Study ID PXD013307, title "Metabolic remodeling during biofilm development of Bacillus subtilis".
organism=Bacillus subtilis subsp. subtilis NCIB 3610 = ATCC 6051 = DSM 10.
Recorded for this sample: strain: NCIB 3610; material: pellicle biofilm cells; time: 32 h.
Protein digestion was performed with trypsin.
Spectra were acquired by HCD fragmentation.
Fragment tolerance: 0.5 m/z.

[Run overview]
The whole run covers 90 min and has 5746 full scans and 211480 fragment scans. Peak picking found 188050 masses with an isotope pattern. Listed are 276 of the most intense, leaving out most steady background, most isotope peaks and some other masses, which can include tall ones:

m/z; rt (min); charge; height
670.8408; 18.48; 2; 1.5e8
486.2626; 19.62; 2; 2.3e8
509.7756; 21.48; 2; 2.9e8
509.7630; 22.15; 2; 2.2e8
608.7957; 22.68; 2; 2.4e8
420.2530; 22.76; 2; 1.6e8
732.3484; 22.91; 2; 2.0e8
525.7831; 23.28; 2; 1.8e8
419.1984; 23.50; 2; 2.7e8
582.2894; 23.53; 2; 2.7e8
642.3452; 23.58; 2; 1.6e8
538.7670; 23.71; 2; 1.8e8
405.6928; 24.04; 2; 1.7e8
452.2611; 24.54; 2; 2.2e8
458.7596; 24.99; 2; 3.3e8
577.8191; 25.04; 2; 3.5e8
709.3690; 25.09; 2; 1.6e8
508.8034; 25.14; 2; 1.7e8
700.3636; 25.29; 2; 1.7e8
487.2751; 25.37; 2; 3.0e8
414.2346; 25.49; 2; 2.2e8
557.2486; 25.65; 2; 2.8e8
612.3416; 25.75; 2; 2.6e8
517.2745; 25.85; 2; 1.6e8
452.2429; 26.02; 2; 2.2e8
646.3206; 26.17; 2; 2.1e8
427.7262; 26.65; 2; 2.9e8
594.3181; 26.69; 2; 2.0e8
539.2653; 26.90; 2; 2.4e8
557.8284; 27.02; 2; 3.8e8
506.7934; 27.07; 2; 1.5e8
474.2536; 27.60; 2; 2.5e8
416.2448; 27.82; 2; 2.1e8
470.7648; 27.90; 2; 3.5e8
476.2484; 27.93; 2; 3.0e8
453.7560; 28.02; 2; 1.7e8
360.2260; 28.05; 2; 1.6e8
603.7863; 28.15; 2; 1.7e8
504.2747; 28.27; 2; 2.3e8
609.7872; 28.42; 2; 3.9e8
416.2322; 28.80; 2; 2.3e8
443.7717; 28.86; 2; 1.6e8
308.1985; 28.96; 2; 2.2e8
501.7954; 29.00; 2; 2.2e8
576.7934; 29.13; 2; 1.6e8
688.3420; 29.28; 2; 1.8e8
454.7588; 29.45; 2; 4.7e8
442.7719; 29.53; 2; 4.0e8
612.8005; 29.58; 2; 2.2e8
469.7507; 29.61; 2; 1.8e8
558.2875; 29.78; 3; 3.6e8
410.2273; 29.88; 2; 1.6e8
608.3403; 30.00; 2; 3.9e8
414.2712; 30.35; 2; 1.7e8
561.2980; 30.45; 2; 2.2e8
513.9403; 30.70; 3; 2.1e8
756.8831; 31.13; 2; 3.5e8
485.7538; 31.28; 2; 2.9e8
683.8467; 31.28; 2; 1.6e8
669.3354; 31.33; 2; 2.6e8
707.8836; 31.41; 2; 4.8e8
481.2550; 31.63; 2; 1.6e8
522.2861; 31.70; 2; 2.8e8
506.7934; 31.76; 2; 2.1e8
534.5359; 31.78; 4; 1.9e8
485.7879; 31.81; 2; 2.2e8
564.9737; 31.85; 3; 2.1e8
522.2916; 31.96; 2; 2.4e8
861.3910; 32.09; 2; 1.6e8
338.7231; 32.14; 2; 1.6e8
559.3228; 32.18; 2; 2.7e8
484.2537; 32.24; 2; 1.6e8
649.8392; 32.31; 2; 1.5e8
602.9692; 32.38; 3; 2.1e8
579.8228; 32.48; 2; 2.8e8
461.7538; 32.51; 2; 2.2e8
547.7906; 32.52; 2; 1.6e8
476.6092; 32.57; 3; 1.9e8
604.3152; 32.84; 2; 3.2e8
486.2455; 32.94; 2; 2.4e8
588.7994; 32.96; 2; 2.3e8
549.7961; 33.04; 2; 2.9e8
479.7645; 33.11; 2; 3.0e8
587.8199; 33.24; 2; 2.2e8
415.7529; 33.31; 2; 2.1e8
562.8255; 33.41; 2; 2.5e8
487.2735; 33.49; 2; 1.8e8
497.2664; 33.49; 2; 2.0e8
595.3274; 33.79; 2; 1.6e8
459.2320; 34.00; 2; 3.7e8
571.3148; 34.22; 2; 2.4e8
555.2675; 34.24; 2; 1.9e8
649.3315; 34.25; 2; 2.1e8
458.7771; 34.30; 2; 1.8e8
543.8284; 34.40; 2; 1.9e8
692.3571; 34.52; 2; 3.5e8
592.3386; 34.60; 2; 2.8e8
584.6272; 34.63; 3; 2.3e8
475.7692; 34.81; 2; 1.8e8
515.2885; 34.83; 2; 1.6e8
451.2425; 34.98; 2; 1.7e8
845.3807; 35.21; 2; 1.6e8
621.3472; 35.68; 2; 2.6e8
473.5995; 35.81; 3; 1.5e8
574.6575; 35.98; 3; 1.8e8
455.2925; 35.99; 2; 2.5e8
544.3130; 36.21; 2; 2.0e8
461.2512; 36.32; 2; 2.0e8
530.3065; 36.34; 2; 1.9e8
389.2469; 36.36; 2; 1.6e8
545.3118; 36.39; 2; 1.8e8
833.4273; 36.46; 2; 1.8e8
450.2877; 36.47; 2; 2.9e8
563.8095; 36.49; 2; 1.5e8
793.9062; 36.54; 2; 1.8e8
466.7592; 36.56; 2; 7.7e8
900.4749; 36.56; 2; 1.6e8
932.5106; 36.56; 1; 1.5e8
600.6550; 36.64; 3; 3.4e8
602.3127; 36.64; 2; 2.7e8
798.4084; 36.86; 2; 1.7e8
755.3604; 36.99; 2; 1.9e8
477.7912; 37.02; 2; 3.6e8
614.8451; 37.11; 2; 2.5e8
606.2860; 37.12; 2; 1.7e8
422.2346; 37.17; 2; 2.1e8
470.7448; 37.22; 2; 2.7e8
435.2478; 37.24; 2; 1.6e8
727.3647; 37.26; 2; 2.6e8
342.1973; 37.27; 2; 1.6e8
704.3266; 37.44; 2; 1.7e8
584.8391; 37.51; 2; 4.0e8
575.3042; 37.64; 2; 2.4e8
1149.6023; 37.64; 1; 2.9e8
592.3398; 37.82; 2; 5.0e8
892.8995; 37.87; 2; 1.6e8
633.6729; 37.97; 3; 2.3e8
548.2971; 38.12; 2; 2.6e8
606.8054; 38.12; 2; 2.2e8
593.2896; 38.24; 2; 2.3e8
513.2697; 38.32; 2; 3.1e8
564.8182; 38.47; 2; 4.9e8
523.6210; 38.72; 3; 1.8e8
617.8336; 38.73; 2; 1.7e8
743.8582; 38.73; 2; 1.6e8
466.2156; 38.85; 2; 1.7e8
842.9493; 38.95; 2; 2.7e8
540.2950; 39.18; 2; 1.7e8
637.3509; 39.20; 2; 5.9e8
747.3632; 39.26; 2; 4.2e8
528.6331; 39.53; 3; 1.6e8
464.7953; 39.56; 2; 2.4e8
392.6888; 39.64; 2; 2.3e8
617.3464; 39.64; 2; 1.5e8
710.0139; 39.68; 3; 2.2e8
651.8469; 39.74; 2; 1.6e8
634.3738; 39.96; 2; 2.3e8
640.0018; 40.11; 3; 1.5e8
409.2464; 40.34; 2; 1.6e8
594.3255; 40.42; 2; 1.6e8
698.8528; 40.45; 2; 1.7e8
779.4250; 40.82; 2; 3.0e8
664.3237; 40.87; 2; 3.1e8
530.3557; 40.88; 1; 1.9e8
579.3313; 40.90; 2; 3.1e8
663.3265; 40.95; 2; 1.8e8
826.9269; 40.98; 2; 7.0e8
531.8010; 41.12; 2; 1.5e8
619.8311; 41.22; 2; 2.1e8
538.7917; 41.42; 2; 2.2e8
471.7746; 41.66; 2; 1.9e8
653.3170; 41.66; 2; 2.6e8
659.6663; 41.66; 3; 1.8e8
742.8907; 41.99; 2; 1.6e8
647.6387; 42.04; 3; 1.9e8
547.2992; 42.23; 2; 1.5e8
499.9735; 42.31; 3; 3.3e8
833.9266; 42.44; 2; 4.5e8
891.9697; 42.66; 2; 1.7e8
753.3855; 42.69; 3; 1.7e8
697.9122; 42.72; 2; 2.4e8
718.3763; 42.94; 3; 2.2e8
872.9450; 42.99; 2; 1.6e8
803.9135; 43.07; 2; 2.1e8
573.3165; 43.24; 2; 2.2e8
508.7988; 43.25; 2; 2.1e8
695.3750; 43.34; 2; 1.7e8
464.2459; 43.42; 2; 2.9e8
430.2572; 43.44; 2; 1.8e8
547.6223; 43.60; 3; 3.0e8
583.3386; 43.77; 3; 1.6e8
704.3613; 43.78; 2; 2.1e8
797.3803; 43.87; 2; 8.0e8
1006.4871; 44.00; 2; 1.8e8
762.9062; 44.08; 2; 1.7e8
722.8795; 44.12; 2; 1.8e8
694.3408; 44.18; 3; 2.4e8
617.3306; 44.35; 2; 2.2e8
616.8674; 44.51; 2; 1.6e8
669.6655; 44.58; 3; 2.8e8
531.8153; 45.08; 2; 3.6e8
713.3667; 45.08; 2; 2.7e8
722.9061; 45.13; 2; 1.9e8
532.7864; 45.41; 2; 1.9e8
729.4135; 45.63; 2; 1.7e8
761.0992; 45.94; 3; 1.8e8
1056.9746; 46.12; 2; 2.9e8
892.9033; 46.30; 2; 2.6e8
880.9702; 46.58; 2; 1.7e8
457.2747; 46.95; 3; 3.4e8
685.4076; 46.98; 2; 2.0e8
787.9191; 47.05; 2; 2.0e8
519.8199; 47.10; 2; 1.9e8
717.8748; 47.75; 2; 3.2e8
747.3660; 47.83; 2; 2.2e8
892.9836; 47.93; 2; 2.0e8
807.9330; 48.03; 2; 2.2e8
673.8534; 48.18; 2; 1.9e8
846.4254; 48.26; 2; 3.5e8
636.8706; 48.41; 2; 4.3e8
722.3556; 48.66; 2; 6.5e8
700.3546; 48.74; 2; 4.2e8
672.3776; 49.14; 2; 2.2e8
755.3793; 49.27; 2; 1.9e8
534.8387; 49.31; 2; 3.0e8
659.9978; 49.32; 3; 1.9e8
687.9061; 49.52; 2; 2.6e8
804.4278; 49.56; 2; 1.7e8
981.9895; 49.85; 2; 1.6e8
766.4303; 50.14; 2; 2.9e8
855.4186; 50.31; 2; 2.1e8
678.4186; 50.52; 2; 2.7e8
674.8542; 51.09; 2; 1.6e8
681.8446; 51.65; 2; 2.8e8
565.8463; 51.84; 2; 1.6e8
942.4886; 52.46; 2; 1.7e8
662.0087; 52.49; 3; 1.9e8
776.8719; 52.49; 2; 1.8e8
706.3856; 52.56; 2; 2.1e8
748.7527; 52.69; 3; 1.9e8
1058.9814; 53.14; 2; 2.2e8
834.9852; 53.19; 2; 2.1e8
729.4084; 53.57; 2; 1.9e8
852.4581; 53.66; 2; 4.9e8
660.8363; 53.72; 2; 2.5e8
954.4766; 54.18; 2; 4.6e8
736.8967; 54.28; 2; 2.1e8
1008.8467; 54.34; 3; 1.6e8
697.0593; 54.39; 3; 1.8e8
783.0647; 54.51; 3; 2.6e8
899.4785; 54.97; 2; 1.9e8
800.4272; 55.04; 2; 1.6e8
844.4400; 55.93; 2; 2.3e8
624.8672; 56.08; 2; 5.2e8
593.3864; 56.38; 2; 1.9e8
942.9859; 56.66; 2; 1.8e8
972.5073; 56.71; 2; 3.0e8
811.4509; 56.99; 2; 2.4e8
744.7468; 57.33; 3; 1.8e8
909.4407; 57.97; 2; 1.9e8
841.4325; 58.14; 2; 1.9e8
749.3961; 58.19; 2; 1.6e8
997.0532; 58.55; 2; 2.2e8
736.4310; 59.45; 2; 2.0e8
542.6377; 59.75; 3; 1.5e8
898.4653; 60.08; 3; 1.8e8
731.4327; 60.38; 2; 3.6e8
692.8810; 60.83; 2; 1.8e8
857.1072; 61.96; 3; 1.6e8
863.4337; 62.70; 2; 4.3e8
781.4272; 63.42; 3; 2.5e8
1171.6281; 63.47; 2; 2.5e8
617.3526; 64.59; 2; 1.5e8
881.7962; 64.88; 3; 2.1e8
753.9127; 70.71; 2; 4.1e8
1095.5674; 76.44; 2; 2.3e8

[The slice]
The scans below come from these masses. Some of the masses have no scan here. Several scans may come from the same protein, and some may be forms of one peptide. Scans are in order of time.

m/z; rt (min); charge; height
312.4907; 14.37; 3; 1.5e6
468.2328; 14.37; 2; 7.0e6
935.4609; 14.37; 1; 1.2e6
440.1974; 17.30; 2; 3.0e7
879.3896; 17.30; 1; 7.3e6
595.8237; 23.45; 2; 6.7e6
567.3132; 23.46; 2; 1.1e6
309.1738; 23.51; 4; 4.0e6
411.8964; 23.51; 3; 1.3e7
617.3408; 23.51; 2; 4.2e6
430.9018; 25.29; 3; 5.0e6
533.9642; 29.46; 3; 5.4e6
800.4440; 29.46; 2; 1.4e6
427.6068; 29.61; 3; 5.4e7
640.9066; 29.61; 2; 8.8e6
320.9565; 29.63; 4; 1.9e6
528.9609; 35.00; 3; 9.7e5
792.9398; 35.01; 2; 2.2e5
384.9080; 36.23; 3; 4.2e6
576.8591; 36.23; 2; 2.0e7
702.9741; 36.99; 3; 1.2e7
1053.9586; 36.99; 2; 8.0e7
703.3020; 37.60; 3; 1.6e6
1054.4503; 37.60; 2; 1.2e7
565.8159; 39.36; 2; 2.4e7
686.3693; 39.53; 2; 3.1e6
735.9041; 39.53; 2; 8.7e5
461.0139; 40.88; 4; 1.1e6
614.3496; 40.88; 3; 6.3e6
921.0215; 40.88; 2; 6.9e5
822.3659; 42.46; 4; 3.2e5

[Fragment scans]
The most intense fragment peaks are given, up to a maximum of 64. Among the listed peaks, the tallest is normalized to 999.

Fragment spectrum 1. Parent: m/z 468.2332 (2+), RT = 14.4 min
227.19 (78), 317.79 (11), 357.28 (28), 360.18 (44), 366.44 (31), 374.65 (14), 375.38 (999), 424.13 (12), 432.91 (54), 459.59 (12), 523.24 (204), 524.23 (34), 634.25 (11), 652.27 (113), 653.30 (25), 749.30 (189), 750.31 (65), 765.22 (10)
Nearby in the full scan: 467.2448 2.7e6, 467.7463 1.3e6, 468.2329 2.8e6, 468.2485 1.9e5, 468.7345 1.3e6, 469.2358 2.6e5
Labelled peaks: y3 +GKR = 360.18 | y4 +Y = 523.24 | y5 +E = 652.27 | y6 +P = 749.30 | y6^2 = 375.38 | y7^2 +D = 432.91 | y5-18 = 634.25 | y4+i = 524.23 | y5+i = 653.30 | y6+i = 750.31
Likeliest peptide: ADPEYGKR
Match confidence: 99%

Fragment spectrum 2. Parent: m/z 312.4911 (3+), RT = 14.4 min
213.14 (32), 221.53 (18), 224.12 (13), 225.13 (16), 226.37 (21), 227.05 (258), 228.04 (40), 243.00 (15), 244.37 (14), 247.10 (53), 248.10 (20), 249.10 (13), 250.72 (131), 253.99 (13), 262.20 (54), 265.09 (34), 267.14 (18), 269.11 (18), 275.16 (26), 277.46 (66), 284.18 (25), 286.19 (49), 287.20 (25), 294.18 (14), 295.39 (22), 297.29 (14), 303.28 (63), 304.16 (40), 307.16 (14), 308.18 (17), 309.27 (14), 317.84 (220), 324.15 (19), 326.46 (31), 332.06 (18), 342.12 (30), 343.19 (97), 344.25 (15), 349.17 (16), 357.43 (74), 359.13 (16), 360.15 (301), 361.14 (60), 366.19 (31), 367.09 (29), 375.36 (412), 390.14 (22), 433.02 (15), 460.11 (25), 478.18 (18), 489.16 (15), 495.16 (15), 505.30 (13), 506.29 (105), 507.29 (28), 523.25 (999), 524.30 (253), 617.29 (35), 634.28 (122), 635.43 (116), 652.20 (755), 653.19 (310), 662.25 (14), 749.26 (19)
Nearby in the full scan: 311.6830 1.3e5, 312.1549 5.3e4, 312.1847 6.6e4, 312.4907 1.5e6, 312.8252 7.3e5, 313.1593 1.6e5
Same neutral mass as scan 1, at another charge and at about the same time. Shared peaks include scan 1's y3, y4, y5 and y6^2.
Labelled peaks: y2 +KR = 303.28 | y3 +G = 360.15 | y4 +Y = 523.25 | y4^2 = 262.20 | y5 +E = 652.20 | y6^2 +P = 375.36 | y6^3 = 250.72 | b3 +ADP = 284.18 | y3-17 = 343.19 | y4-17 = 506.29 | y5-18 = 634.28 | y3+i = 361.14 | y4-17+i = 507.29 | y4+i = 524.30 | y5+i = 653.19
Likeliest peptide: ADPEYGKR
Match confidence: 99%

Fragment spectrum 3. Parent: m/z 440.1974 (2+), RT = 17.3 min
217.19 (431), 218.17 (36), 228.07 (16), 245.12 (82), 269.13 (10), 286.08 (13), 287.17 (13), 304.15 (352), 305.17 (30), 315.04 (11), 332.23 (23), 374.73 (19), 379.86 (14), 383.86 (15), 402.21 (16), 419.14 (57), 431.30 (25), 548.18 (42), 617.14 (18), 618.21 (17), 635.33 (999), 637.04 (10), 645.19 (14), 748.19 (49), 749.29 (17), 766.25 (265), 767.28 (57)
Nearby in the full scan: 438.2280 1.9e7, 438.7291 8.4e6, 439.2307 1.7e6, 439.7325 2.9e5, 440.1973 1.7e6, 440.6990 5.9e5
Labelled peaks: y3 +DER = 419.14 | y5 +SE = 635.33 | y6 +M = 766.25 | b2 +LM = 245.12 | b3 +S = 332.23 | y6-18 = 748.19 | a2 = 217.19 | y2 or a3 = 304.15 | parent-18^2 = 431.30 | y6+i = 767.28
Likeliest peptide: LMSEDER
Match confidence: 99%

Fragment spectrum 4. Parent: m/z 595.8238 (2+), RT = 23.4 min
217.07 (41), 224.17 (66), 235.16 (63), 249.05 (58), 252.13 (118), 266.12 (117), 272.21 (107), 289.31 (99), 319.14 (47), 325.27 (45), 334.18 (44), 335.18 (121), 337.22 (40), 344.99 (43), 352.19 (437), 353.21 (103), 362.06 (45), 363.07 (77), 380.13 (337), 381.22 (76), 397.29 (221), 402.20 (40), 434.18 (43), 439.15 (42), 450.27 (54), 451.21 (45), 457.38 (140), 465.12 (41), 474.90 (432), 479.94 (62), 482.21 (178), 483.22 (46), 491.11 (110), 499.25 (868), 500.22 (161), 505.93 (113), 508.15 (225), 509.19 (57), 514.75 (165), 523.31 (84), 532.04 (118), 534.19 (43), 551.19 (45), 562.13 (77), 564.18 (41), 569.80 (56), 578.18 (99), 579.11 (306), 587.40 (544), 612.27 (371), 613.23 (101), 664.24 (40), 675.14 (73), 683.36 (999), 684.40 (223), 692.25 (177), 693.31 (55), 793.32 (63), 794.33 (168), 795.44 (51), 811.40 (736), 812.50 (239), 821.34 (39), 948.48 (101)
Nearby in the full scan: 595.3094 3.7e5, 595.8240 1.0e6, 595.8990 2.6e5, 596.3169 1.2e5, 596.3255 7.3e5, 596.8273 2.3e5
Labelled peaks: y3 +INR = 402.20 | y4 +P = 499.25 | y5 +L = 612.27 | y6 +A = 683.36 | y7 +Q = 811.40 | y8 +H = 948.48 | y8^2 = 474.90 | y9^2 +N = 532.04 | b4 = 380.13 | b5 +Q = 508.15 | b6 +A = 579.11 | b7 +L = 692.25 | y4-17 = 482.21 | y7-17 = 794.33 | b4-18 = 362.06 | b4-17 = 363.07 | b5-17 = 491.11 | b6-17 = 562.13 | a6 = 551.19 | a7 = 664.24 | b4+i = 381.22 | y4-17+i = 483.22 | y4+i = 500.22 | b5+i = 509.19 | y5+i = 613.23 | y6+i = 684.40 | b7+i = 693.31 | y7-17+i = 795.44 | y7+i = 812.50
Likeliest peptide: GANHQALPINR
Match confidence: 99%

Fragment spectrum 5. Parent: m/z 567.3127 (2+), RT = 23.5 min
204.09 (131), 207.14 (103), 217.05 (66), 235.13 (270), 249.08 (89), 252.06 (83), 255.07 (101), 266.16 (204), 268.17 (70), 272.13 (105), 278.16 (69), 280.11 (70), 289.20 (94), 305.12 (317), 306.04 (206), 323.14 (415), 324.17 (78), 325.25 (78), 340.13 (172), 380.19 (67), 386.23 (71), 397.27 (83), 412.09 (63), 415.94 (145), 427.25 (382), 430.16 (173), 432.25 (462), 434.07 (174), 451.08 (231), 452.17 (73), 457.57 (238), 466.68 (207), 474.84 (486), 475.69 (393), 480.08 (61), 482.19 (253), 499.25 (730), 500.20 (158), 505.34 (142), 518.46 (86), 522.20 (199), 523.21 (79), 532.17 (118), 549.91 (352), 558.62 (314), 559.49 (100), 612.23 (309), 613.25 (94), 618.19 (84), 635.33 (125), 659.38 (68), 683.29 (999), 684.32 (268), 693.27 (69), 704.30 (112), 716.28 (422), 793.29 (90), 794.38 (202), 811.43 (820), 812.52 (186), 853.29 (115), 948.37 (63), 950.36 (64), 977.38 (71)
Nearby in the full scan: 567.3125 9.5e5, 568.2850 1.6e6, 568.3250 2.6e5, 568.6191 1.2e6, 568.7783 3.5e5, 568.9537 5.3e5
Against scan 4, the neutral mass is about 57.02 Da lighter. The two peak together, so the shorter may have broken off the longer in the ion source. Shared peaks include scan 4's y4, y5, y6, y7, y8 and y8^2. Moved by the same mass: that scan's b4 to 323.14 (b3 here), b5 to 451.08 (b4 here), b6 to 522.20 (b5 here), b7 to 635.33 (b6 here).
Labelled peaks: y2 +NR = 289.20 | y4 +PI = 499.25 | y5 +L = 612.23 | y6 +A = 683.29 | y7 +Q = 811.43 | y8 +H = 948.37 | y8^2 = 474.84 | b3 +ANH = 323.14 | b4 +Q = 451.08 | b5 +A = 522.20 | b6 +L = 635.33 | y2-17 = 272.13 | y4-17 = 482.19 | y7-17 = 794.38 | b3-18 = 305.12 | b4-17 = 434.07 | b6-17 = 618.19 | a7 = 704.30 | parent-18^2 = 558.62 | b4+i = 452.17 | y4+i = 500.20 | b5+i = 523.21 | y5+i = 613.25 | y6+i = 684.32 | y7+i = 812.52
Likeliest peptide: ANHQALPINR
Match confidence: 99%

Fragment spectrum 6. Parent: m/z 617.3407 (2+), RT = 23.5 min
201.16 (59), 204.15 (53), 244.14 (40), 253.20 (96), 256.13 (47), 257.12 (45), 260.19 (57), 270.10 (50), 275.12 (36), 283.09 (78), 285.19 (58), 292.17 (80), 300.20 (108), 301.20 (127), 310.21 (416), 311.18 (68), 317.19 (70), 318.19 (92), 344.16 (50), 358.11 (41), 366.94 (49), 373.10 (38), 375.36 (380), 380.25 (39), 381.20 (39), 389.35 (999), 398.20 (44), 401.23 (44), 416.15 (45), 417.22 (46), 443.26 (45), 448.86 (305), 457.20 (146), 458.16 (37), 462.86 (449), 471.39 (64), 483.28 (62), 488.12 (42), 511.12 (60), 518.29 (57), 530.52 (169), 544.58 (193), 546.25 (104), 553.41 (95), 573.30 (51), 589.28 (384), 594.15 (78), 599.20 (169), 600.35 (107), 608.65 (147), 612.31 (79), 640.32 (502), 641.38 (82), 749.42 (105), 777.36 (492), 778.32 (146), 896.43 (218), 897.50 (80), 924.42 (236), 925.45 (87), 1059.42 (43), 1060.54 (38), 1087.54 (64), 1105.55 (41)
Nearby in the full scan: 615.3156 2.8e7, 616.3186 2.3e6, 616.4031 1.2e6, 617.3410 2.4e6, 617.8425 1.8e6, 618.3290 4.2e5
Labelled peaks: y2 +YK = 310.21 | y3 +F = 457.20 | b2 +LR = 270.10 | b3 +Q = 398.20 | b5 +IE = 640.32 | b6 +H = 777.36 | b6^2 = 389.35 | b7 +F = 924.42 | b7^2 = 462.86 | b8 +Y = 1087.54 | y2-18 = 292.17 | b2-17 = 253.20 | b3-18 = 380.25 | a5 = 612.31 | a6 = 749.42 | a7 = 896.43 | y3+i = 458.16 | b5+i = 641.38 | b6+i = 778.32 | b7+i = 925.45
Likeliest peptide: LRQIEHFYK
Match confidence: 99%

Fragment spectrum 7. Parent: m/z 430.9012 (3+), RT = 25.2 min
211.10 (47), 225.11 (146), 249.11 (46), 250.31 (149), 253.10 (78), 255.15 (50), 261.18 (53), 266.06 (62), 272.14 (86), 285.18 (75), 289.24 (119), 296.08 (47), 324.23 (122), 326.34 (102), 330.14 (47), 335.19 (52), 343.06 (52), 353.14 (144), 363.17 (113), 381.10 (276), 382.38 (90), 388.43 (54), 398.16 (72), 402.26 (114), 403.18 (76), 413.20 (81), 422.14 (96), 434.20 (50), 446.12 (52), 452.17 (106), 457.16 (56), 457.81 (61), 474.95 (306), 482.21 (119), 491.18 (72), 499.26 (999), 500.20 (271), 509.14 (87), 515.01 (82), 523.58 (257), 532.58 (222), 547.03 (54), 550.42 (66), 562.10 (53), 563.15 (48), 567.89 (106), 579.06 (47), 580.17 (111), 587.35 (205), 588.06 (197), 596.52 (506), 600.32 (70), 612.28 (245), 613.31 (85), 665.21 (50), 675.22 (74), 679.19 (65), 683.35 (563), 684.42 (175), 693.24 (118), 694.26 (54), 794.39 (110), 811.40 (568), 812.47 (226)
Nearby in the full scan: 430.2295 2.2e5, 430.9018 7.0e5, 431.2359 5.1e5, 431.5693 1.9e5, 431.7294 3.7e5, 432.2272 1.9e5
Compared with scan 4, the neutral mass is about 100.05 Da heavier. Recurring here: scan 4's y3, y4, y5, y6, y7 and y8^2. Shifted by that mass: that scan's b6 to 679.19 (b7 here).
Labelled peaks: y2 +NR = 289.24 | y3 +I = 402.26 | y4 +P = 499.26 | y4^2 = 250.31 | y5 +L = 612.28 | y6 +A = 683.35 | y7 +Q = 811.40 | y8^2 +H = 474.95 | y9^2 +N[Deamidated] = 532.58 | y10^2 +A = 567.89 | y11^2 +G = 596.52 | b4 = 343.06 | b7 +HQA = 679.19 | y2-17 = 272.14 | y4-17 = 482.21 | y7-17 = 794.39 | a5 = 452.17 | y4+i = 500.20 | y5+i = 613.31 | y6+i = 684.42 | y7+i = 812.47
Likeliest peptide: VGAN[Deamidated]HQALPINR
Match confidence: 70%
Competing matches: VGANHQ[Deamidated]ALPINR (confidence 25%)
Same sequence; the site is what is uncertain.

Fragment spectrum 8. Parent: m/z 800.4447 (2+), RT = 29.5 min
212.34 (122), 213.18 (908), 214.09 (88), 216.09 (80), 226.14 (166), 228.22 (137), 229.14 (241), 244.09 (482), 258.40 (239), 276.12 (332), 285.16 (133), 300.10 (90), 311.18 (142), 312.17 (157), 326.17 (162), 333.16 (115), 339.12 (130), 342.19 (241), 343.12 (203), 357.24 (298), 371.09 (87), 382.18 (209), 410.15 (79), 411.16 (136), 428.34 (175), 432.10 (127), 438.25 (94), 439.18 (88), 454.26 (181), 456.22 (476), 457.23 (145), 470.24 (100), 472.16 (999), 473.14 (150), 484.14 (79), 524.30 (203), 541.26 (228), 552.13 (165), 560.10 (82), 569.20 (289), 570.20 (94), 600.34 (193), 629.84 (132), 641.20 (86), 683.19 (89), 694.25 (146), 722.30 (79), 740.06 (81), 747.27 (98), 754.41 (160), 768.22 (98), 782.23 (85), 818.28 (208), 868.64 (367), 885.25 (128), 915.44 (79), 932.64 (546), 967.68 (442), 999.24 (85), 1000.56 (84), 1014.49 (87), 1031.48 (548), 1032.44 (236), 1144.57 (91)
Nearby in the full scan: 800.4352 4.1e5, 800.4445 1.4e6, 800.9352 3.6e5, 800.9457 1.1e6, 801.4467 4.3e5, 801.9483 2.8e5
Labelled peaks: y2 +EK = 276.12 | y4 +PV = 472.16 | y5 +K = 600.34 | y6 +M[Oxidation] = 747.27 | y7 +A = 818.28 | y7^2 = 410.15 | y8 +N = 932.64 | y9 +V = 1031.48 | y10 +I = 1144.57 | y11^2 +N = 629.84 | b2 +LV = 213.18 | b3 +E = 342.19 | b4 +N = 456.22 | b5 +I = 569.20 | b9 = 1000.56 | y4-18 = 454.26 | y8-17 = 915.44 | y9-17 = 1014.49 | b4-18 = 438.25 | a5 = 541.26 | a7 = 754.41 | b4+i = 457.23 | y4+i = 473.14 | b5+i = 570.20 | y9+i = 1032.44
Likeliest peptide: LVENIVNAM[Oxidation]KPVEK
Match confidence: 99%

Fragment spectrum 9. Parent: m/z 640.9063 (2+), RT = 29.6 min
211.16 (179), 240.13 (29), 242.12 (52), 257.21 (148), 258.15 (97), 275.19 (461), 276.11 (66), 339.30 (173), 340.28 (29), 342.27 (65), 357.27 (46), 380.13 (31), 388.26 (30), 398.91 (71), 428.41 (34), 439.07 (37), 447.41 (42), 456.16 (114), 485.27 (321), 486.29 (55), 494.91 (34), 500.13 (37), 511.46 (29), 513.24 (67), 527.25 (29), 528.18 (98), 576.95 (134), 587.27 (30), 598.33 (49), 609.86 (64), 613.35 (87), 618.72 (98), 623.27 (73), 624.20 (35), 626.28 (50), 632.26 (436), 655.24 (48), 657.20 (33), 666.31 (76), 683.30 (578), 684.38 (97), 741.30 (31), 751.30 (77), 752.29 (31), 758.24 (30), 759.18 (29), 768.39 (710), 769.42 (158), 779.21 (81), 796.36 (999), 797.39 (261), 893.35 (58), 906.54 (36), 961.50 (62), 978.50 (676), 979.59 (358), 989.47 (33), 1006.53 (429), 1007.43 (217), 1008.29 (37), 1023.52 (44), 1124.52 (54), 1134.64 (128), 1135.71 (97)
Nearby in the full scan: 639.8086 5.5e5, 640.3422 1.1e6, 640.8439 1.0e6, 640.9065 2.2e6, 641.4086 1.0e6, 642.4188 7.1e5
Labelled peaks: y2 +KK = 275.19 | y3 +I = 388.26 | y4 +P = 485.27 | y5 +L = 598.33 | y7 +LG = 768.39 | b4 = 456.16 | b5 +G = 513.24 | b6 +L = 626.28 | b7 +G = 683.30 | b8 +L = 796.36 | b9 +P = 893.35 | b10 +I = 1006.53 | b11 +K = 1134.64 | y2-18 = 257.21 | b4-17 = 439.07 | b7-17 = 666.31 | b10-17 = 989.47 | parent-18^2 = 632.26 | y4+i = 486.29 | b7+i = 684.38 | y7+i = 769.42 | b8+i = 797.39 | b10+i = 1007.43 | b11+i = 1135.71
Likeliest peptide: RVAEGLGLPIKK
Match confidence: 99%

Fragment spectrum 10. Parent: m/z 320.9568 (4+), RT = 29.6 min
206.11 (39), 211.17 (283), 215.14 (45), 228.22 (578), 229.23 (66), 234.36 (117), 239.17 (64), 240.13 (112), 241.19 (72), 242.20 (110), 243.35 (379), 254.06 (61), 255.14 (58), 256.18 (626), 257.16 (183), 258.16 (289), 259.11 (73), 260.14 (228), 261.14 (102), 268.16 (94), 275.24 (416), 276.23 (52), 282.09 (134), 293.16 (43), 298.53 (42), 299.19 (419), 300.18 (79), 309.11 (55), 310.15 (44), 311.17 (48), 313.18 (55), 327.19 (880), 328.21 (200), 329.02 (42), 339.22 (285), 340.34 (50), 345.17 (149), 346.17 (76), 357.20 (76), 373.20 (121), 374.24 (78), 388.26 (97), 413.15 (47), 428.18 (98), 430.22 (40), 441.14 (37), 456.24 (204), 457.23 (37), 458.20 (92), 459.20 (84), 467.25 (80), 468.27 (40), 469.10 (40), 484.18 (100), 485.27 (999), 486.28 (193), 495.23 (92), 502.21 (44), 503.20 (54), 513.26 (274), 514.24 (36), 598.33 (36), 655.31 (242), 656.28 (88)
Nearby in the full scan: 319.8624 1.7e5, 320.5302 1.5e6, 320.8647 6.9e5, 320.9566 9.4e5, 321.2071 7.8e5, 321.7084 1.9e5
Same neutral mass as scan 9, in a different charge state and at about the same time. The peaks in common include scan 9's b4, y2, y3 and y4.
Labelled peaks: y2 +KK = 275.24 | y3 +I = 388.26 | y4 +P = 485.27 | y4^2 = 243.35 | b2 +RV = 256.18 | b3 +A = 327.19 | b4 +E = 456.24 | y2-17 = 258.16 | b2-17 = 239.17 | a2 = 228.22 | a3 = 299.19 | b5 or y10^2 = 513.26 | b4+i = 457.23 | y4+i = 486.28
Likeliest peptide: RVAEGLGLPIKK
Match confidence: 99%

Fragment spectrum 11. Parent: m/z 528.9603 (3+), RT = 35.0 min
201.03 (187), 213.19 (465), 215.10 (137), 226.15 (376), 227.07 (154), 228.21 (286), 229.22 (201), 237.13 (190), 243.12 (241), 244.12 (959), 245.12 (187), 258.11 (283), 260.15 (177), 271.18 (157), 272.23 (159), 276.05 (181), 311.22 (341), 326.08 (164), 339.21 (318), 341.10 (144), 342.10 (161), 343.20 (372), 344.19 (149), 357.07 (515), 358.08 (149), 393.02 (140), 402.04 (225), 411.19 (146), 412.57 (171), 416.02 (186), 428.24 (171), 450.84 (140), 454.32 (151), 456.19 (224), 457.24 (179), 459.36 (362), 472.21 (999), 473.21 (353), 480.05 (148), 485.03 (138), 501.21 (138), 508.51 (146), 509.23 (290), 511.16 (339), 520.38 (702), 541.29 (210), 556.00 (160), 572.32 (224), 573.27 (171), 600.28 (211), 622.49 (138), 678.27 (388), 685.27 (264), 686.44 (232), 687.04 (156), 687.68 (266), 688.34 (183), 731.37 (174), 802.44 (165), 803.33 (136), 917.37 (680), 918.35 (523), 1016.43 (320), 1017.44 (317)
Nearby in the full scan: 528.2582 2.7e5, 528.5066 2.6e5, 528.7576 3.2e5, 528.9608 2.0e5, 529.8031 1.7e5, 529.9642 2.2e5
Compared with scan 8, the neutral mass is about 15.02 Da lighter. Recurring here: scan 8's b2, b3, b4, y2, y4 and y5. Shifted by that mass, divided by the ion's charge: that scan's y8 to 917.37, y9 to 1016.43, y11^2 to 622.49.
Labelled peaks: y2 +EK = 276.05 | y4 +PV = 472.21 | y5 +K = 600.28 | y6 +M = 731.37 | y7 +A = 802.44 | y7^2 = 402.04 | y8 +N[Deamidated] = 917.37 | y8^2 = 459.36 | y9 +V = 1016.43 | y9^2 = 509.23 | y11^2 +NI = 622.49 | y12^2 +E = 687.04 | b2 +LV = 213.19 | b3 +E = 342.10 | b4 +N = 456.19 | y2-18 = 258.11 | y4+i = 473.21
Likeliest peptide: LVENIVN[Deamidated]AMKPVEK
Match confidence: 95%

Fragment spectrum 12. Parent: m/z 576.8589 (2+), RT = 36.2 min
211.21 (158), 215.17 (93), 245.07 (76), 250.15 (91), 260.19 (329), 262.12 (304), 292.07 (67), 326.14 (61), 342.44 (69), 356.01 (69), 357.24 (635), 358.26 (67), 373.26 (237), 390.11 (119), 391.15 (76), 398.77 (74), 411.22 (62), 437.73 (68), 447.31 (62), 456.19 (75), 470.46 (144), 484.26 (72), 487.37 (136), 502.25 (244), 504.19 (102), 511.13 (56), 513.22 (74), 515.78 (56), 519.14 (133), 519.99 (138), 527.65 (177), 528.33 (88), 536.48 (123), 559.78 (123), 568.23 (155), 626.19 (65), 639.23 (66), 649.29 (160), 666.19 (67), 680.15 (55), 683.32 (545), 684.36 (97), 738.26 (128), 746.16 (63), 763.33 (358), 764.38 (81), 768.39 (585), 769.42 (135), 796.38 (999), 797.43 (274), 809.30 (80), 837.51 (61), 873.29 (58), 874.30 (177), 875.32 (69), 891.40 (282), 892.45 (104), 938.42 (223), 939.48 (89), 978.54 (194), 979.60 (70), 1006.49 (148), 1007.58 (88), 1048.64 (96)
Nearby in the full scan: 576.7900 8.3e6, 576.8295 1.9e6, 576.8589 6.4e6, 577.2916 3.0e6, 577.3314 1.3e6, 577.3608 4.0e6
Against scan 9, this peptide measures about 128.09 Da lighter. Shared peaks include scan 9's b4, b5, b6, b7, b8 and b10. Shifted by that mass: scan 9's y3 to 260.19 (y2 here), y4 to 357.24 (y3 here), y5 to 470.46 (y4 here).
Labelled peaks: y2 +IK = 260.19 | y3 +P = 357.24 | y4 +L = 470.46 | b4 = 456.19 | b5 +G = 513.22 | b6 +L = 626.19 | b7 +G = 683.32 | b8 +L = 796.38 | b10 +PI = 1006.49 | y10-18 or a10 = 978.54 | y3+i = 358.26 | b7+i = 684.36 | b8+i = 797.43 | b10+i = 1007.58
Likeliest peptide: RVAEGLGLPIK
Match confidence: 99%

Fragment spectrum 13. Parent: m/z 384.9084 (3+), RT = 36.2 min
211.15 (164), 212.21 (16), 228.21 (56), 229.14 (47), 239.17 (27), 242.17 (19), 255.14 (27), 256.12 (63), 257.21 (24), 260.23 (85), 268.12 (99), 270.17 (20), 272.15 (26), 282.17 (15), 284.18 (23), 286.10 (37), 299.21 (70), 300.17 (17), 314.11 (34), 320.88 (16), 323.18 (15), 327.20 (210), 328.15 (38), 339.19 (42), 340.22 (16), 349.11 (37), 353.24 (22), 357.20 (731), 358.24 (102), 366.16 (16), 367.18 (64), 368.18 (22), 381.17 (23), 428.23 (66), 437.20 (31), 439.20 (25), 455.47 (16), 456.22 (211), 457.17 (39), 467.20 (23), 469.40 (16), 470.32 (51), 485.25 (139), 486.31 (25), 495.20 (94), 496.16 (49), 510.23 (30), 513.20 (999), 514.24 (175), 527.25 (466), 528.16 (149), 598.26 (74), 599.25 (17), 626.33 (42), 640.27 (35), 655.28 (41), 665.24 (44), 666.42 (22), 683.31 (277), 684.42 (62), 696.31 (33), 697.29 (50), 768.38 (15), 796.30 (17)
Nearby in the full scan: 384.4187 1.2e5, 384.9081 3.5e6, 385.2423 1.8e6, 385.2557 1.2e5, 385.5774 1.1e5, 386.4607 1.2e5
The same neutral mass as scan 12, in a different charge state and at about the same time. Shared peaks include scan 12's b4, b5, b6, b7, y2, y3 and y4.
Labelled peaks: y2 +IK = 260.23 | y3 +P = 357.20 | y4 +L = 470.32 | y5 +G = 527.25 | b2 +RV = 256.12 | b3 +A = 327.20 | b4 +E = 456.22 | b5 +G = 513.20 | b6 +L = 626.33 | b7 +G = 683.31 | y3-18 = 339.19 | b4-17 = 439.20 | a2 = 228.21 | a3 = 299.21 | a5 = 485.25 | b5-18 or b10-17^2 = 495.20 | y3+i = 358.24 | b4+i = 457.17 | b5+i = 514.24 | y5+i = 528.16 | b7+i = 684.42
Likeliest peptide: RVAEGLGLPIK
Match confidence: 99%

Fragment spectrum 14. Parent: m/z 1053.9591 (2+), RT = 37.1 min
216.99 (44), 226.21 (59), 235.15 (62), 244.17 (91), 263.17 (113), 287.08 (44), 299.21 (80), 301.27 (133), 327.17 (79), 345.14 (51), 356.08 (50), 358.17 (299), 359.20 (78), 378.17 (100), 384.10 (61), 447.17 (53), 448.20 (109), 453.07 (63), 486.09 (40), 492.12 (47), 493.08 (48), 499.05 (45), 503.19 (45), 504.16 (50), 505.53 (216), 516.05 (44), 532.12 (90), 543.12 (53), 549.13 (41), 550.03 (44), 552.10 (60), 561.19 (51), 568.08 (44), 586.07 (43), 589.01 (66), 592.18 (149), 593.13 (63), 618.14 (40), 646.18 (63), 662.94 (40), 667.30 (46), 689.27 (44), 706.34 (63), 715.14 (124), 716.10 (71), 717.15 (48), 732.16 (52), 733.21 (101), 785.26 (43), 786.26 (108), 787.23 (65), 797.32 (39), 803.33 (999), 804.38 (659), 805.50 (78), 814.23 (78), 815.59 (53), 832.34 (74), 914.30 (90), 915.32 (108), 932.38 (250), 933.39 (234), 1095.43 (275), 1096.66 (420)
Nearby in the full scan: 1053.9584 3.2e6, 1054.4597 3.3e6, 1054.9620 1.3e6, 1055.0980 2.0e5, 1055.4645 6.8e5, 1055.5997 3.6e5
Labelled peaks: y2 +PK = 244.17 | y3 +G = 301.27 | y4 +G = 358.17 | y5 +F = 505.53 | y6 +S = 592.18 | y7 +N = 706.34 | y8 +P = 803.33 | y9 +E = 932.38 | y10 +Y = 1095.43 | b2 +FD = 263.17 | b3 +D = 378.17 | b4 +N = 492.12 | b5 +G = 549.13 | y2-18 = 226.21 | y7-17 = 689.27 | y8-17 = 786.26 | y9-17 = 915.32 | b5-17 = 532.12 | b7-17 = 646.18 | b8-18 = 732.16 | b8-17 = 733.21 | b9-17 = 832.34 | a2 = 235.15 | y4+i = 359.20 | y6+i = 593.13 | y8-17+i = 787.23 | y8+i = 804.38
Likeliest peptide: FDDNGGGSVYYEPNSFGGPK
Match confidence: 99%

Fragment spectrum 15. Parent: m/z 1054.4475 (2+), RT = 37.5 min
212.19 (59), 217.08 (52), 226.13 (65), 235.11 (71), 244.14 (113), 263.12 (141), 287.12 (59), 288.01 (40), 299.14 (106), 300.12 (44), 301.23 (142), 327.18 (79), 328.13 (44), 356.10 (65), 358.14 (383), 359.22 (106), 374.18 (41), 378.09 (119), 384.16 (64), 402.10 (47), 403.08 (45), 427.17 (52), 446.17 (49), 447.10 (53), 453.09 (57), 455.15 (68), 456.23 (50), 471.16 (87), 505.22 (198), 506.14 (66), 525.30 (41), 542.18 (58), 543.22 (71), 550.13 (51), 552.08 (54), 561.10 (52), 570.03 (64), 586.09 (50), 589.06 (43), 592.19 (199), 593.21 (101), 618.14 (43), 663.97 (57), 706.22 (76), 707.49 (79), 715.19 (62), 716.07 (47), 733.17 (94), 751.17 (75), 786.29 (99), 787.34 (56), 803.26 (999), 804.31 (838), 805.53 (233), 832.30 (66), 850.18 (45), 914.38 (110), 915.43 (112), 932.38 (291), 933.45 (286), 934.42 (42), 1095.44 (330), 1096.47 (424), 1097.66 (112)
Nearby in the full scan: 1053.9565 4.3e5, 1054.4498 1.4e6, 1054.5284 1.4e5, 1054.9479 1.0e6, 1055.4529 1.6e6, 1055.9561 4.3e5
Against scan 14, this peptide measures about 0.98 Da heavier. Recurring here: scan 14's y3, y4, y5, y6, y7, y8, y9 and y10.
Labelled peaks: y2 +PK = 244.14 | y3 +G = 301.23 | y4 +G = 358.14 | y5 +F = 505.22 | y6 +S = 592.19 | y7 +N = 706.22 | y8 +P = 803.26 | y9 +E = 932.38 | y10 +Y = 1095.44 | b2 +FD = 263.12 | b3 +D = 378.09 | b5 +N[Deamidated]G = 550.13 | b8 +GGS = 751.17 | b9 +V = 850.18 | y2-18 = 226.13 | y8-17 = 786.29 | y9-17 = 915.43 | b6-18 = 589.06 | b8-18 = 733.17 | b9-18 = 832.30 | a2 = 235.11 | y9-18 or y18-18^2 = 914.38 | y4+i = 359.22 | y5+i = 506.14 | y6+i = 593.21 | y8-17+i = 787.34
Likeliest peptide: FDDN[Deamidated]GGGSVYYEPNSFGGPK
Match confidence: 95%

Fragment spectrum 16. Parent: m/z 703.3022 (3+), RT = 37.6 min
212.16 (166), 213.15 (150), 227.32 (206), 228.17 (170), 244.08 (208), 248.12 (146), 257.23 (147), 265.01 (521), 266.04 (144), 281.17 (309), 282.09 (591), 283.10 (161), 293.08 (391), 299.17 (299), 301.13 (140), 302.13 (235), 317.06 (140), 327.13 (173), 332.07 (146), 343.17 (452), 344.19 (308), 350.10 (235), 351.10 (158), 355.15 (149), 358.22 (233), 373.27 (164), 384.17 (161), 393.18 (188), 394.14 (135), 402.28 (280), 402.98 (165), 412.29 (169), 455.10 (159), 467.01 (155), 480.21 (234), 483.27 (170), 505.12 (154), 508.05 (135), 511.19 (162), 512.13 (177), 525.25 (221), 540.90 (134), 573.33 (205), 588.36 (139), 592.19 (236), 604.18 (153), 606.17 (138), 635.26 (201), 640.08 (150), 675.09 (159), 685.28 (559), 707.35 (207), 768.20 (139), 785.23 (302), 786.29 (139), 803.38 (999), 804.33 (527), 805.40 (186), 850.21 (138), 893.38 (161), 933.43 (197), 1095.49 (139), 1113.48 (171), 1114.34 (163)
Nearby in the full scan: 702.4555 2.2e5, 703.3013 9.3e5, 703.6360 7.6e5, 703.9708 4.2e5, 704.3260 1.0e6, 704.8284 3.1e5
Same neutral mass as scan 15, in a different charge state and at about the same time. The peaks in common include that scan's b9, y2, y3, y4, y5, y6, y8 and y10.
Labelled peaks: y2 +PK = 244.08 | y3 +G = 301.13 | y4 +G = 358.22 | y5 +F = 505.12 | y6 +S = 592.19 | y8 +PN = 803.38 | y8^2 = 402.28 | y10 +YE = 1095.49 | b9 = 850.21 | a3 = 350.10 | y8+i = 804.33
Likeliest peptide: FDDN[Deamidated]GGGSVYYEPNSFGGPK
Match confidence: 70%
Competing matches: FDDNGGGSVYYEPN[Deamidated]SFGGPK (confidence 5%)
Same sequence; the site is what is uncertain.

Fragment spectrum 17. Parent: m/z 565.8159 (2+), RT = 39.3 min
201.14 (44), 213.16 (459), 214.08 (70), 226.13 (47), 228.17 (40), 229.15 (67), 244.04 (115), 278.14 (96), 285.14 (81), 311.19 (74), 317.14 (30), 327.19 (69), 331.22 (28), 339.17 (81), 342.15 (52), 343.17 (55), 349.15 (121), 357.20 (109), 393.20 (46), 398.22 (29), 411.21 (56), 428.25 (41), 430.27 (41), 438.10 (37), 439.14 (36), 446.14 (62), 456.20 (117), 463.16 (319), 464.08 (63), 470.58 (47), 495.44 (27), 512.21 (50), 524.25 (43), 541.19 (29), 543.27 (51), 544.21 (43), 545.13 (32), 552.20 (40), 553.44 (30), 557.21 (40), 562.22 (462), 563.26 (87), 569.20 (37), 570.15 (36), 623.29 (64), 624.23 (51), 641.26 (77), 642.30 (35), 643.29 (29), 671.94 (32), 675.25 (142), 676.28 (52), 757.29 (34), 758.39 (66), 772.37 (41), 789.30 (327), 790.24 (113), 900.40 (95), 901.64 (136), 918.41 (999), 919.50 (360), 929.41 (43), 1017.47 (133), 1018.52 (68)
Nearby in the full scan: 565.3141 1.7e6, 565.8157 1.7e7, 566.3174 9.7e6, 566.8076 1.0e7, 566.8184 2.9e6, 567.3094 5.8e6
Compared with scan 11, the neutral mass is about 454.24 Da lighter. The peaks in common include scan 11's b2, b3 and b4. Moved by the same mass: that scan's y8 to 463.16 (y4 here), y9 to 562.22 (y5 here).
Labelled peaks: y2 +MK = 278.14 | y3 +A = 349.15 | y4 +N = 463.16 | y5 +V = 562.22 | y6 +I = 675.25 | y7 +N = 789.30 | y8 +E = 918.41 | y9 +V = 1017.47 | b2 +LV = 213.16 | b3 +E = 342.15 | b4 +N = 456.20 | b5 +I = 569.20 | y4-17 = 446.14 | y7-17 = 772.37 | y8-18 = 900.40 | b4-18 = 438.10 | b5-17 = 552.20 | a4 = 428.25 | y4+i = 464.08 | y5+i = 563.26 | y6+i = 676.28 | y7+i = 790.24 | y8+i = 919.50 | y9+i = 1018.52
Likeliest peptide: LVENIVNAMK
Match confidence: 99%

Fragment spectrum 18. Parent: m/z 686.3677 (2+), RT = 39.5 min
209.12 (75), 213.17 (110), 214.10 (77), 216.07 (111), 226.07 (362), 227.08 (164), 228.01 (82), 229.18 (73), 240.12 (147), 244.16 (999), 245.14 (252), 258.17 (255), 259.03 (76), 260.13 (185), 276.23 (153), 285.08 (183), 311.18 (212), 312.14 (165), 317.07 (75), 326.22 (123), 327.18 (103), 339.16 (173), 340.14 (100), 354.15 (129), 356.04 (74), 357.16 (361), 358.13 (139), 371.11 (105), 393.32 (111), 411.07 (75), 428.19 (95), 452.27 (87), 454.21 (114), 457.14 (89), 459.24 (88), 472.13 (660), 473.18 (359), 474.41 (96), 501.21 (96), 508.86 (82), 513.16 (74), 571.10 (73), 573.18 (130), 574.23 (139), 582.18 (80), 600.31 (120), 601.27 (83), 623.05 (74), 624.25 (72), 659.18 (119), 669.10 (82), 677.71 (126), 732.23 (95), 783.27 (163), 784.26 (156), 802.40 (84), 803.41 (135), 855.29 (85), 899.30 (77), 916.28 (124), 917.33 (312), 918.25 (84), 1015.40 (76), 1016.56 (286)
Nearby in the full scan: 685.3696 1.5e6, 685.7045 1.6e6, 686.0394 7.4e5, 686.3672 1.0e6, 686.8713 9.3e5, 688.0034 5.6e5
Against scan 11, this peptide measures about 213.14 Da lighter. Recurring here: scan 11's y2, y4, y5 and y7.
Labelled peaks: y2 +EK = 276.23 | y4 +PV = 472.13 | y5 +K = 600.31 | y7 +AM = 802.40 | y9 +VN = 1015.40 | b2 +EN = 244.16 | b3 +I = 357.16 | y2-18 = 258.17 | y4-18 = 454.21 | b2-18 = 226.07 | b3-18 = 339.16 | a2 = 216.07 | a4 = 428.19 | parent-18^2 = 677.71
Likeliest peptide: ENIVNAMKPVEK
Match confidence: 99%

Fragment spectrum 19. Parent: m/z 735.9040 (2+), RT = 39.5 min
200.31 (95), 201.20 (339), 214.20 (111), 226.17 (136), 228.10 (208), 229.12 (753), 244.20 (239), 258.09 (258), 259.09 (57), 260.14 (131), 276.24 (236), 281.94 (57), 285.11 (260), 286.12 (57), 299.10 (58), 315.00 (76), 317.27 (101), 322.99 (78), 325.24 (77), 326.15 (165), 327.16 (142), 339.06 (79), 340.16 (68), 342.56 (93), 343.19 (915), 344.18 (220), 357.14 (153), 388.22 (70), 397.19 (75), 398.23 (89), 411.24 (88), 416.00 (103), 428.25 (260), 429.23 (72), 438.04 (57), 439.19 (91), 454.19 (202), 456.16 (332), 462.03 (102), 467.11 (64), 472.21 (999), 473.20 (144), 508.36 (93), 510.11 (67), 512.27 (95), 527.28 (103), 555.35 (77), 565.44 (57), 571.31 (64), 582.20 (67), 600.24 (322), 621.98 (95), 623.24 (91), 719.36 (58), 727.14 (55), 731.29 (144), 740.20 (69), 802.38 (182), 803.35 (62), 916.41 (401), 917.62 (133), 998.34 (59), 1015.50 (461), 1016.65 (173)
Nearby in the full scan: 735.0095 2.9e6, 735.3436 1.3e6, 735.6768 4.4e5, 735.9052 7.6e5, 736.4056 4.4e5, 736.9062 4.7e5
Relative to scan 18, the neutral mass is about 99.07 Da heavier. The peaks in common include that scan's y2, y4, y5, y7 and y9. Moved by the same mass: that scan's b2 to 343.19 (b3 here), b3 to 456.16 (b4 here).
Labelled peaks: y2 +EK = 276.24 | y4 +PV = 472.21 | y5 +K = 600.24 | y6 +M = 731.29 | y7 +A = 802.38 | y8 +N = 916.41 | y9 +V = 1015.50 | y9^2 = 508.36 | y11^2 +NI = 621.98 | b2 +VE = 229.12 | b3 +N = 343.19 | b4 +I = 456.16 | b5 +V = 555.35 | b7 +NA = 740.20 | y2-18 = 258.09 | y4-18 = 454.19 | b3-17 = 326.15 | b4-18 = 438.04 | b4-17 = 439.19 | a2 = 201.20 | a3 = 315.00 | a4 = 428.25 | a5 = 527.28 | y3-18 or y6-18^2 = 357.14 | y4+i = 473.20 | y7+i = 803.35 | y9+i = 1016.65
Likeliest peptide: VENIVNAMKPVEK
Match confidence: 99%

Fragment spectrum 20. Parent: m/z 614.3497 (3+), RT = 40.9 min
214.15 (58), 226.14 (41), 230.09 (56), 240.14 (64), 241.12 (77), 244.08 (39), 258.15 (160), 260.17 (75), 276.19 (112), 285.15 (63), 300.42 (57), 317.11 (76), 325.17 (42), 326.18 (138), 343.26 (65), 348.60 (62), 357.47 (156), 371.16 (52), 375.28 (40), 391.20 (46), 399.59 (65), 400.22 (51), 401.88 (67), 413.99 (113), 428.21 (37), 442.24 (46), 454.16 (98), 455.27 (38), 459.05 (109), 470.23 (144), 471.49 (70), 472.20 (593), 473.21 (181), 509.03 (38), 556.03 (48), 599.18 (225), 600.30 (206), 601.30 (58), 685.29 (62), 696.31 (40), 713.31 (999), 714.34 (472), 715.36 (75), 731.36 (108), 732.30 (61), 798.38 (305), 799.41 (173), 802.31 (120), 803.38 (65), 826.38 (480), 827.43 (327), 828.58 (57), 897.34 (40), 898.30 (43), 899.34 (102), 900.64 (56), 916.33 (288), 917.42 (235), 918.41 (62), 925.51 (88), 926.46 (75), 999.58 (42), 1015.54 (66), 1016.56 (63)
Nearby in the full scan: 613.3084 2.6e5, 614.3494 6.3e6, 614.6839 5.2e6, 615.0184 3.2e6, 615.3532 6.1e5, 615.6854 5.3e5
Relative to scan 19, this peptide measures about 370.23 Da heavier. Shared peaks include that scan's y2, y4, y5, y6, y7, y8 and y9. Shifted by that mass: that scan's b2 to 599.18 (b5 here), b3 to 713.31 (b6 here), b4 to 826.38 (b7 here), b5 to 925.51 (b8 here).
Labelled peaks: y2 +EK = 276.19 | y3 +V = 375.28 | y4 +P = 472.20 | y5 +K = 600.30 | y6 +M = 731.36 | y7 +A = 802.31 | y8 +N = 916.33 | y8^2 = 459.05 | y9 +V = 1015.54 | b2 +TR = 258.15 | b3 +L = 371.16 | b4 +V = 470.23 | b5 +E = 599.18 | b6 +N = 713.31 | b7 +I = 826.38 | b7^2 = 413.99 | b8 +V = 925.51 | b2-18 = 240.14 | b2-17 = 241.12 | b6-17 = 696.31 | a2 = 230.09 | a3 = 343.26 | a4 = 442.24 | a7 = 798.38 | y4-18 or b8-18^2 = 454.16 | y4+i = 473.21 | y5+i = 601.30 | b6+i = 714.34 | y6+i = 732.30 | y7+i = 803.38 | b7+i = 827.43
Likeliest peptide: TRLVENIVNAMKPVEK
Match confidence: 99%

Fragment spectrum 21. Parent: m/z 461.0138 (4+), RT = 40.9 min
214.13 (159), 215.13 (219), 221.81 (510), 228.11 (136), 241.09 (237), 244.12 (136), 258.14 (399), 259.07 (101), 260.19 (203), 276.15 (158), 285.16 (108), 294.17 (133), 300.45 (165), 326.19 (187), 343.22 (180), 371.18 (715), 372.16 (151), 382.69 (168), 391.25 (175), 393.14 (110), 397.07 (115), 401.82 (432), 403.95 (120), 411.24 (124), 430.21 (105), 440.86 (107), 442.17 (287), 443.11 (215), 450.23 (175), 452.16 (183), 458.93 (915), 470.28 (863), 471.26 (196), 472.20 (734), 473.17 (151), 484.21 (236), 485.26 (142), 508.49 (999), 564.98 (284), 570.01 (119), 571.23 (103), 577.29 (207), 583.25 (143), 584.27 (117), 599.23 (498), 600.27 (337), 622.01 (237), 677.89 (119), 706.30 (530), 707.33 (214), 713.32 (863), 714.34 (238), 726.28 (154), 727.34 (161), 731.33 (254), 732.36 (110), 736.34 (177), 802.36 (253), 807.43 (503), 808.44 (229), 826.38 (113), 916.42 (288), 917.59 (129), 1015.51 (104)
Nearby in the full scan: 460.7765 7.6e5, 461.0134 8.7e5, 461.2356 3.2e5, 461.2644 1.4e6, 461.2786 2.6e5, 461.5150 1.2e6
The same neutral mass as scan 20, at another charge and at about the same time. The peaks in common include scan 20's y2, y4, y5, y6, y7, y8, y8^2 and y9.
Labelled peaks: y2 +EK = 276.15 | y4 +PV = 472.20 | y5 +K = 600.27 | y6 +M = 731.33 | y7 +A = 802.36 | y7^2 = 401.82 | y8 +N = 916.42 | y8^2 = 458.93 | y9 +V = 1015.51 | y9^2 = 508.49 | y10^2 +I = 564.98 | y11^2 +N = 622.01 | y13^2 +VE = 736.34 | b2 +TR = 258.14 | b3 +L = 371.18 | b4 +V = 470.28 | b5 +E = 599.23 | b6 +N = 713.32 | b7 +I = 826.38 | y5-17 = 583.25 | b2-17 = 241.09 | a3 = 343.22 | b3+i = 372.16 | b4+i = 471.26 | y4+i = 473.17 | y6+i = 732.36 | y8+i = 917.59
Likeliest peptide: TRLVENIVNAMKPVEK
Match confidence: 99%

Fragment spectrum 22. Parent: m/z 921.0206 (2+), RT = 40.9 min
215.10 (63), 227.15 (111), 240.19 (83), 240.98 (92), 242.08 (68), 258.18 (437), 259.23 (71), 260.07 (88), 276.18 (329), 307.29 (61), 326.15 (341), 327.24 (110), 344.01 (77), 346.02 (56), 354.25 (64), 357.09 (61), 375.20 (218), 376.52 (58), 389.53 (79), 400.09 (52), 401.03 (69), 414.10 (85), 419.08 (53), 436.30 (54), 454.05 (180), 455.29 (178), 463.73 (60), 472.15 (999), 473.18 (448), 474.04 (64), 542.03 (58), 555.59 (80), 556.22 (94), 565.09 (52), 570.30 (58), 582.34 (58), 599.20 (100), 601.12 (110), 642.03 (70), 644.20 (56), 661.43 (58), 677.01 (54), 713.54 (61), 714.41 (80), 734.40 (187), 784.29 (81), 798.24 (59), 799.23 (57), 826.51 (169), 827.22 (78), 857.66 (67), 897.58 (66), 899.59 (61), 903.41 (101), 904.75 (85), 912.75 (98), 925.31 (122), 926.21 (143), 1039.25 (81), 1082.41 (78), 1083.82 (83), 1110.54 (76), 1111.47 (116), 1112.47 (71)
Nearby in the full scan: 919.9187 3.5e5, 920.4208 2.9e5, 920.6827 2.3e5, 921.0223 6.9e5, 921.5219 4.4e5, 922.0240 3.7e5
The same neutral mass as scan 21, at another charge and at about the same time. Shared peaks include that scan's b2, b5, b7, y2 and y4.
Labelled peaks: y2 +EK = 276.18 | y3 +V = 375.20 | y4 +P = 472.15 | b2 +TR = 258.18 | b5 +LVE = 599.20 | b7 +NI = 826.51 | y6-17 = 714.41 | b2-18 = 240.19 | b2-17 = 240.98 | b3-17 = 354.25 | a8 = 897.58
Likeliest peptide: TRLVENIVNAMKPVEK
Match confidence: 99%

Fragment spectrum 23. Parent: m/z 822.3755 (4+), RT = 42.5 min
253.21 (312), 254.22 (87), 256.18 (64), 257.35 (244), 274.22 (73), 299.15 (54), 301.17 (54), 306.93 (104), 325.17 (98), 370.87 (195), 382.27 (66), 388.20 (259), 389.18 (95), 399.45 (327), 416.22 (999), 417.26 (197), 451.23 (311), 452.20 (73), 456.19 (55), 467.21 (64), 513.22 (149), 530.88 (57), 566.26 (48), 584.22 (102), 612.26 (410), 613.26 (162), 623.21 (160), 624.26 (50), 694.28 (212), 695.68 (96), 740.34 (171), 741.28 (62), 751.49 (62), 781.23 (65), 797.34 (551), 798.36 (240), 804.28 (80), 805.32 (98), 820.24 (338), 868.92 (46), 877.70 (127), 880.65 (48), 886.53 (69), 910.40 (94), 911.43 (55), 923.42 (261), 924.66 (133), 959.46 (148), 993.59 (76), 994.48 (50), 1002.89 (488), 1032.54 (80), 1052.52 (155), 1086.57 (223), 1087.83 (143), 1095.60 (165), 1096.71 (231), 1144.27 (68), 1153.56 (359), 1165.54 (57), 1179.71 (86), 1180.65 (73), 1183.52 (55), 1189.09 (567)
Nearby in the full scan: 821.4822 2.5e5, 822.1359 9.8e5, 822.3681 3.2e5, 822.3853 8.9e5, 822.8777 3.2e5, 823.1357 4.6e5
Labelled peaks: y3 +LYR = 451.23 | y4 +D = 566.26 | y5 +G = 623.21 | y6 +A = 694.28 | y8 +TQ = 923.42 | y9 +Y = 1086.57 | y10^2 +H = 612.26 | y12^2 +YD = 751.49 | y14^2 +DH = 877.70 | y16^2 +SY = 1002.89 | y18^2 +SV = 1095.60 | b19^2 = 1032.54 | y7-18 = 804.28 | y7-17 = 805.32 | y16-18^2 = 993.59 | y20-18^2 = 1179.71 | b8-17 = 781.23 | y3+i = 452.20 | y5+i = 624.26
Likeliest peptide: [Gln->pyro-Glu]-QAAYPVQGIADSVSYDHYDHYTQAGDLYR
Match confidence: 99%

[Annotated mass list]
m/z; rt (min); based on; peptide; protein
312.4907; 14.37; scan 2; ADPEYGKR; katA
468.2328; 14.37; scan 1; ADPEYGKR; katA
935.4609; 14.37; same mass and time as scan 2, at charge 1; ADPEYGKR; katA
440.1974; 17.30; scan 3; LMSEDER; katA
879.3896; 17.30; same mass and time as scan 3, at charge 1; LMSEDER; katA
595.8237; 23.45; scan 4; GANHQALPINR; katA
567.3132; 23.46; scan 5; ANHQALPINR; katA
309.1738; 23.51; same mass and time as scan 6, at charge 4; LRQIEHFYK; katA
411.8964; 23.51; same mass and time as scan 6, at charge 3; LRQIEHFYK; katA
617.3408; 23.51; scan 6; LRQIEHFYK; katA
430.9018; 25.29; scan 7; VGAN[Deamidated]HQALPINR (site uncertain); katA
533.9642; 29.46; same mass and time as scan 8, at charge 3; LVENIVNAM[Oxidation]KPVEK; katA
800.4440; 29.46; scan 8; LVENIVNAM[Oxidation]KPVEK; katA
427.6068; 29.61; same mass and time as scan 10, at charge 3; RVAEGLGLPIKK; katA
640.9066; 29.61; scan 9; RVAEGLGLPIKK; katA
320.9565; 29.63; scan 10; RVAEGLGLPIKK; katA
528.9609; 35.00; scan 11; LVENIVN[Deamidated]AMKPVEK; katA
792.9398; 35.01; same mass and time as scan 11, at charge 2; LVENIVN[Deamidated]AMKPVEK; katA
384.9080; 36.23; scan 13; RVAEGLGLPIK; katA
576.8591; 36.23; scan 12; RVAEGLGLPIK; katA
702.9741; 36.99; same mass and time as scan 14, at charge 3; FDDNGGGSVYYEPNSFGGPK; katA
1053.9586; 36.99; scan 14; FDDNGGGSVYYEPNSFGGPK; katA
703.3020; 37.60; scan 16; FDDN[Deamidated]GGGSVYYEPNSFGGPK (uncertain); katA, if the peptide is right
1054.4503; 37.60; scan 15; FDDN[Deamidated]GGGSVYYEPNSFGGPK; katA
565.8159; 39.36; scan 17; LVENIVNAMK; katA
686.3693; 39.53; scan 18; ENIVNAMKPVEK; katA
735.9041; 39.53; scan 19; VENIVNAMKPVEK; katA
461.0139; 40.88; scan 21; TRLVENIVNAMKPVEK; katA
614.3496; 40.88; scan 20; TRLVENIVNAMKPVEK; katA
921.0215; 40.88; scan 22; TRLVENIVNAMKPVEK; katA
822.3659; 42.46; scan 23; [Gln->pyro-Glu]-QAAYPVQGIADSVSYDHYDHYTQAGDLYR; katA

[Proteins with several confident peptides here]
- Scans 1, 2, 3, 4, 5, 6, 7, 8, 9, 10, 11, 12, 13, 14, 15, 17, 18, 19, 20, 21, 22 and 23: 15 peptides of Vegetative catalase (katA, P26901). These scans cover residues 345-356, 372-391, 398-449 and 454-481 of its 483 residues. Scan 16 may belong here too.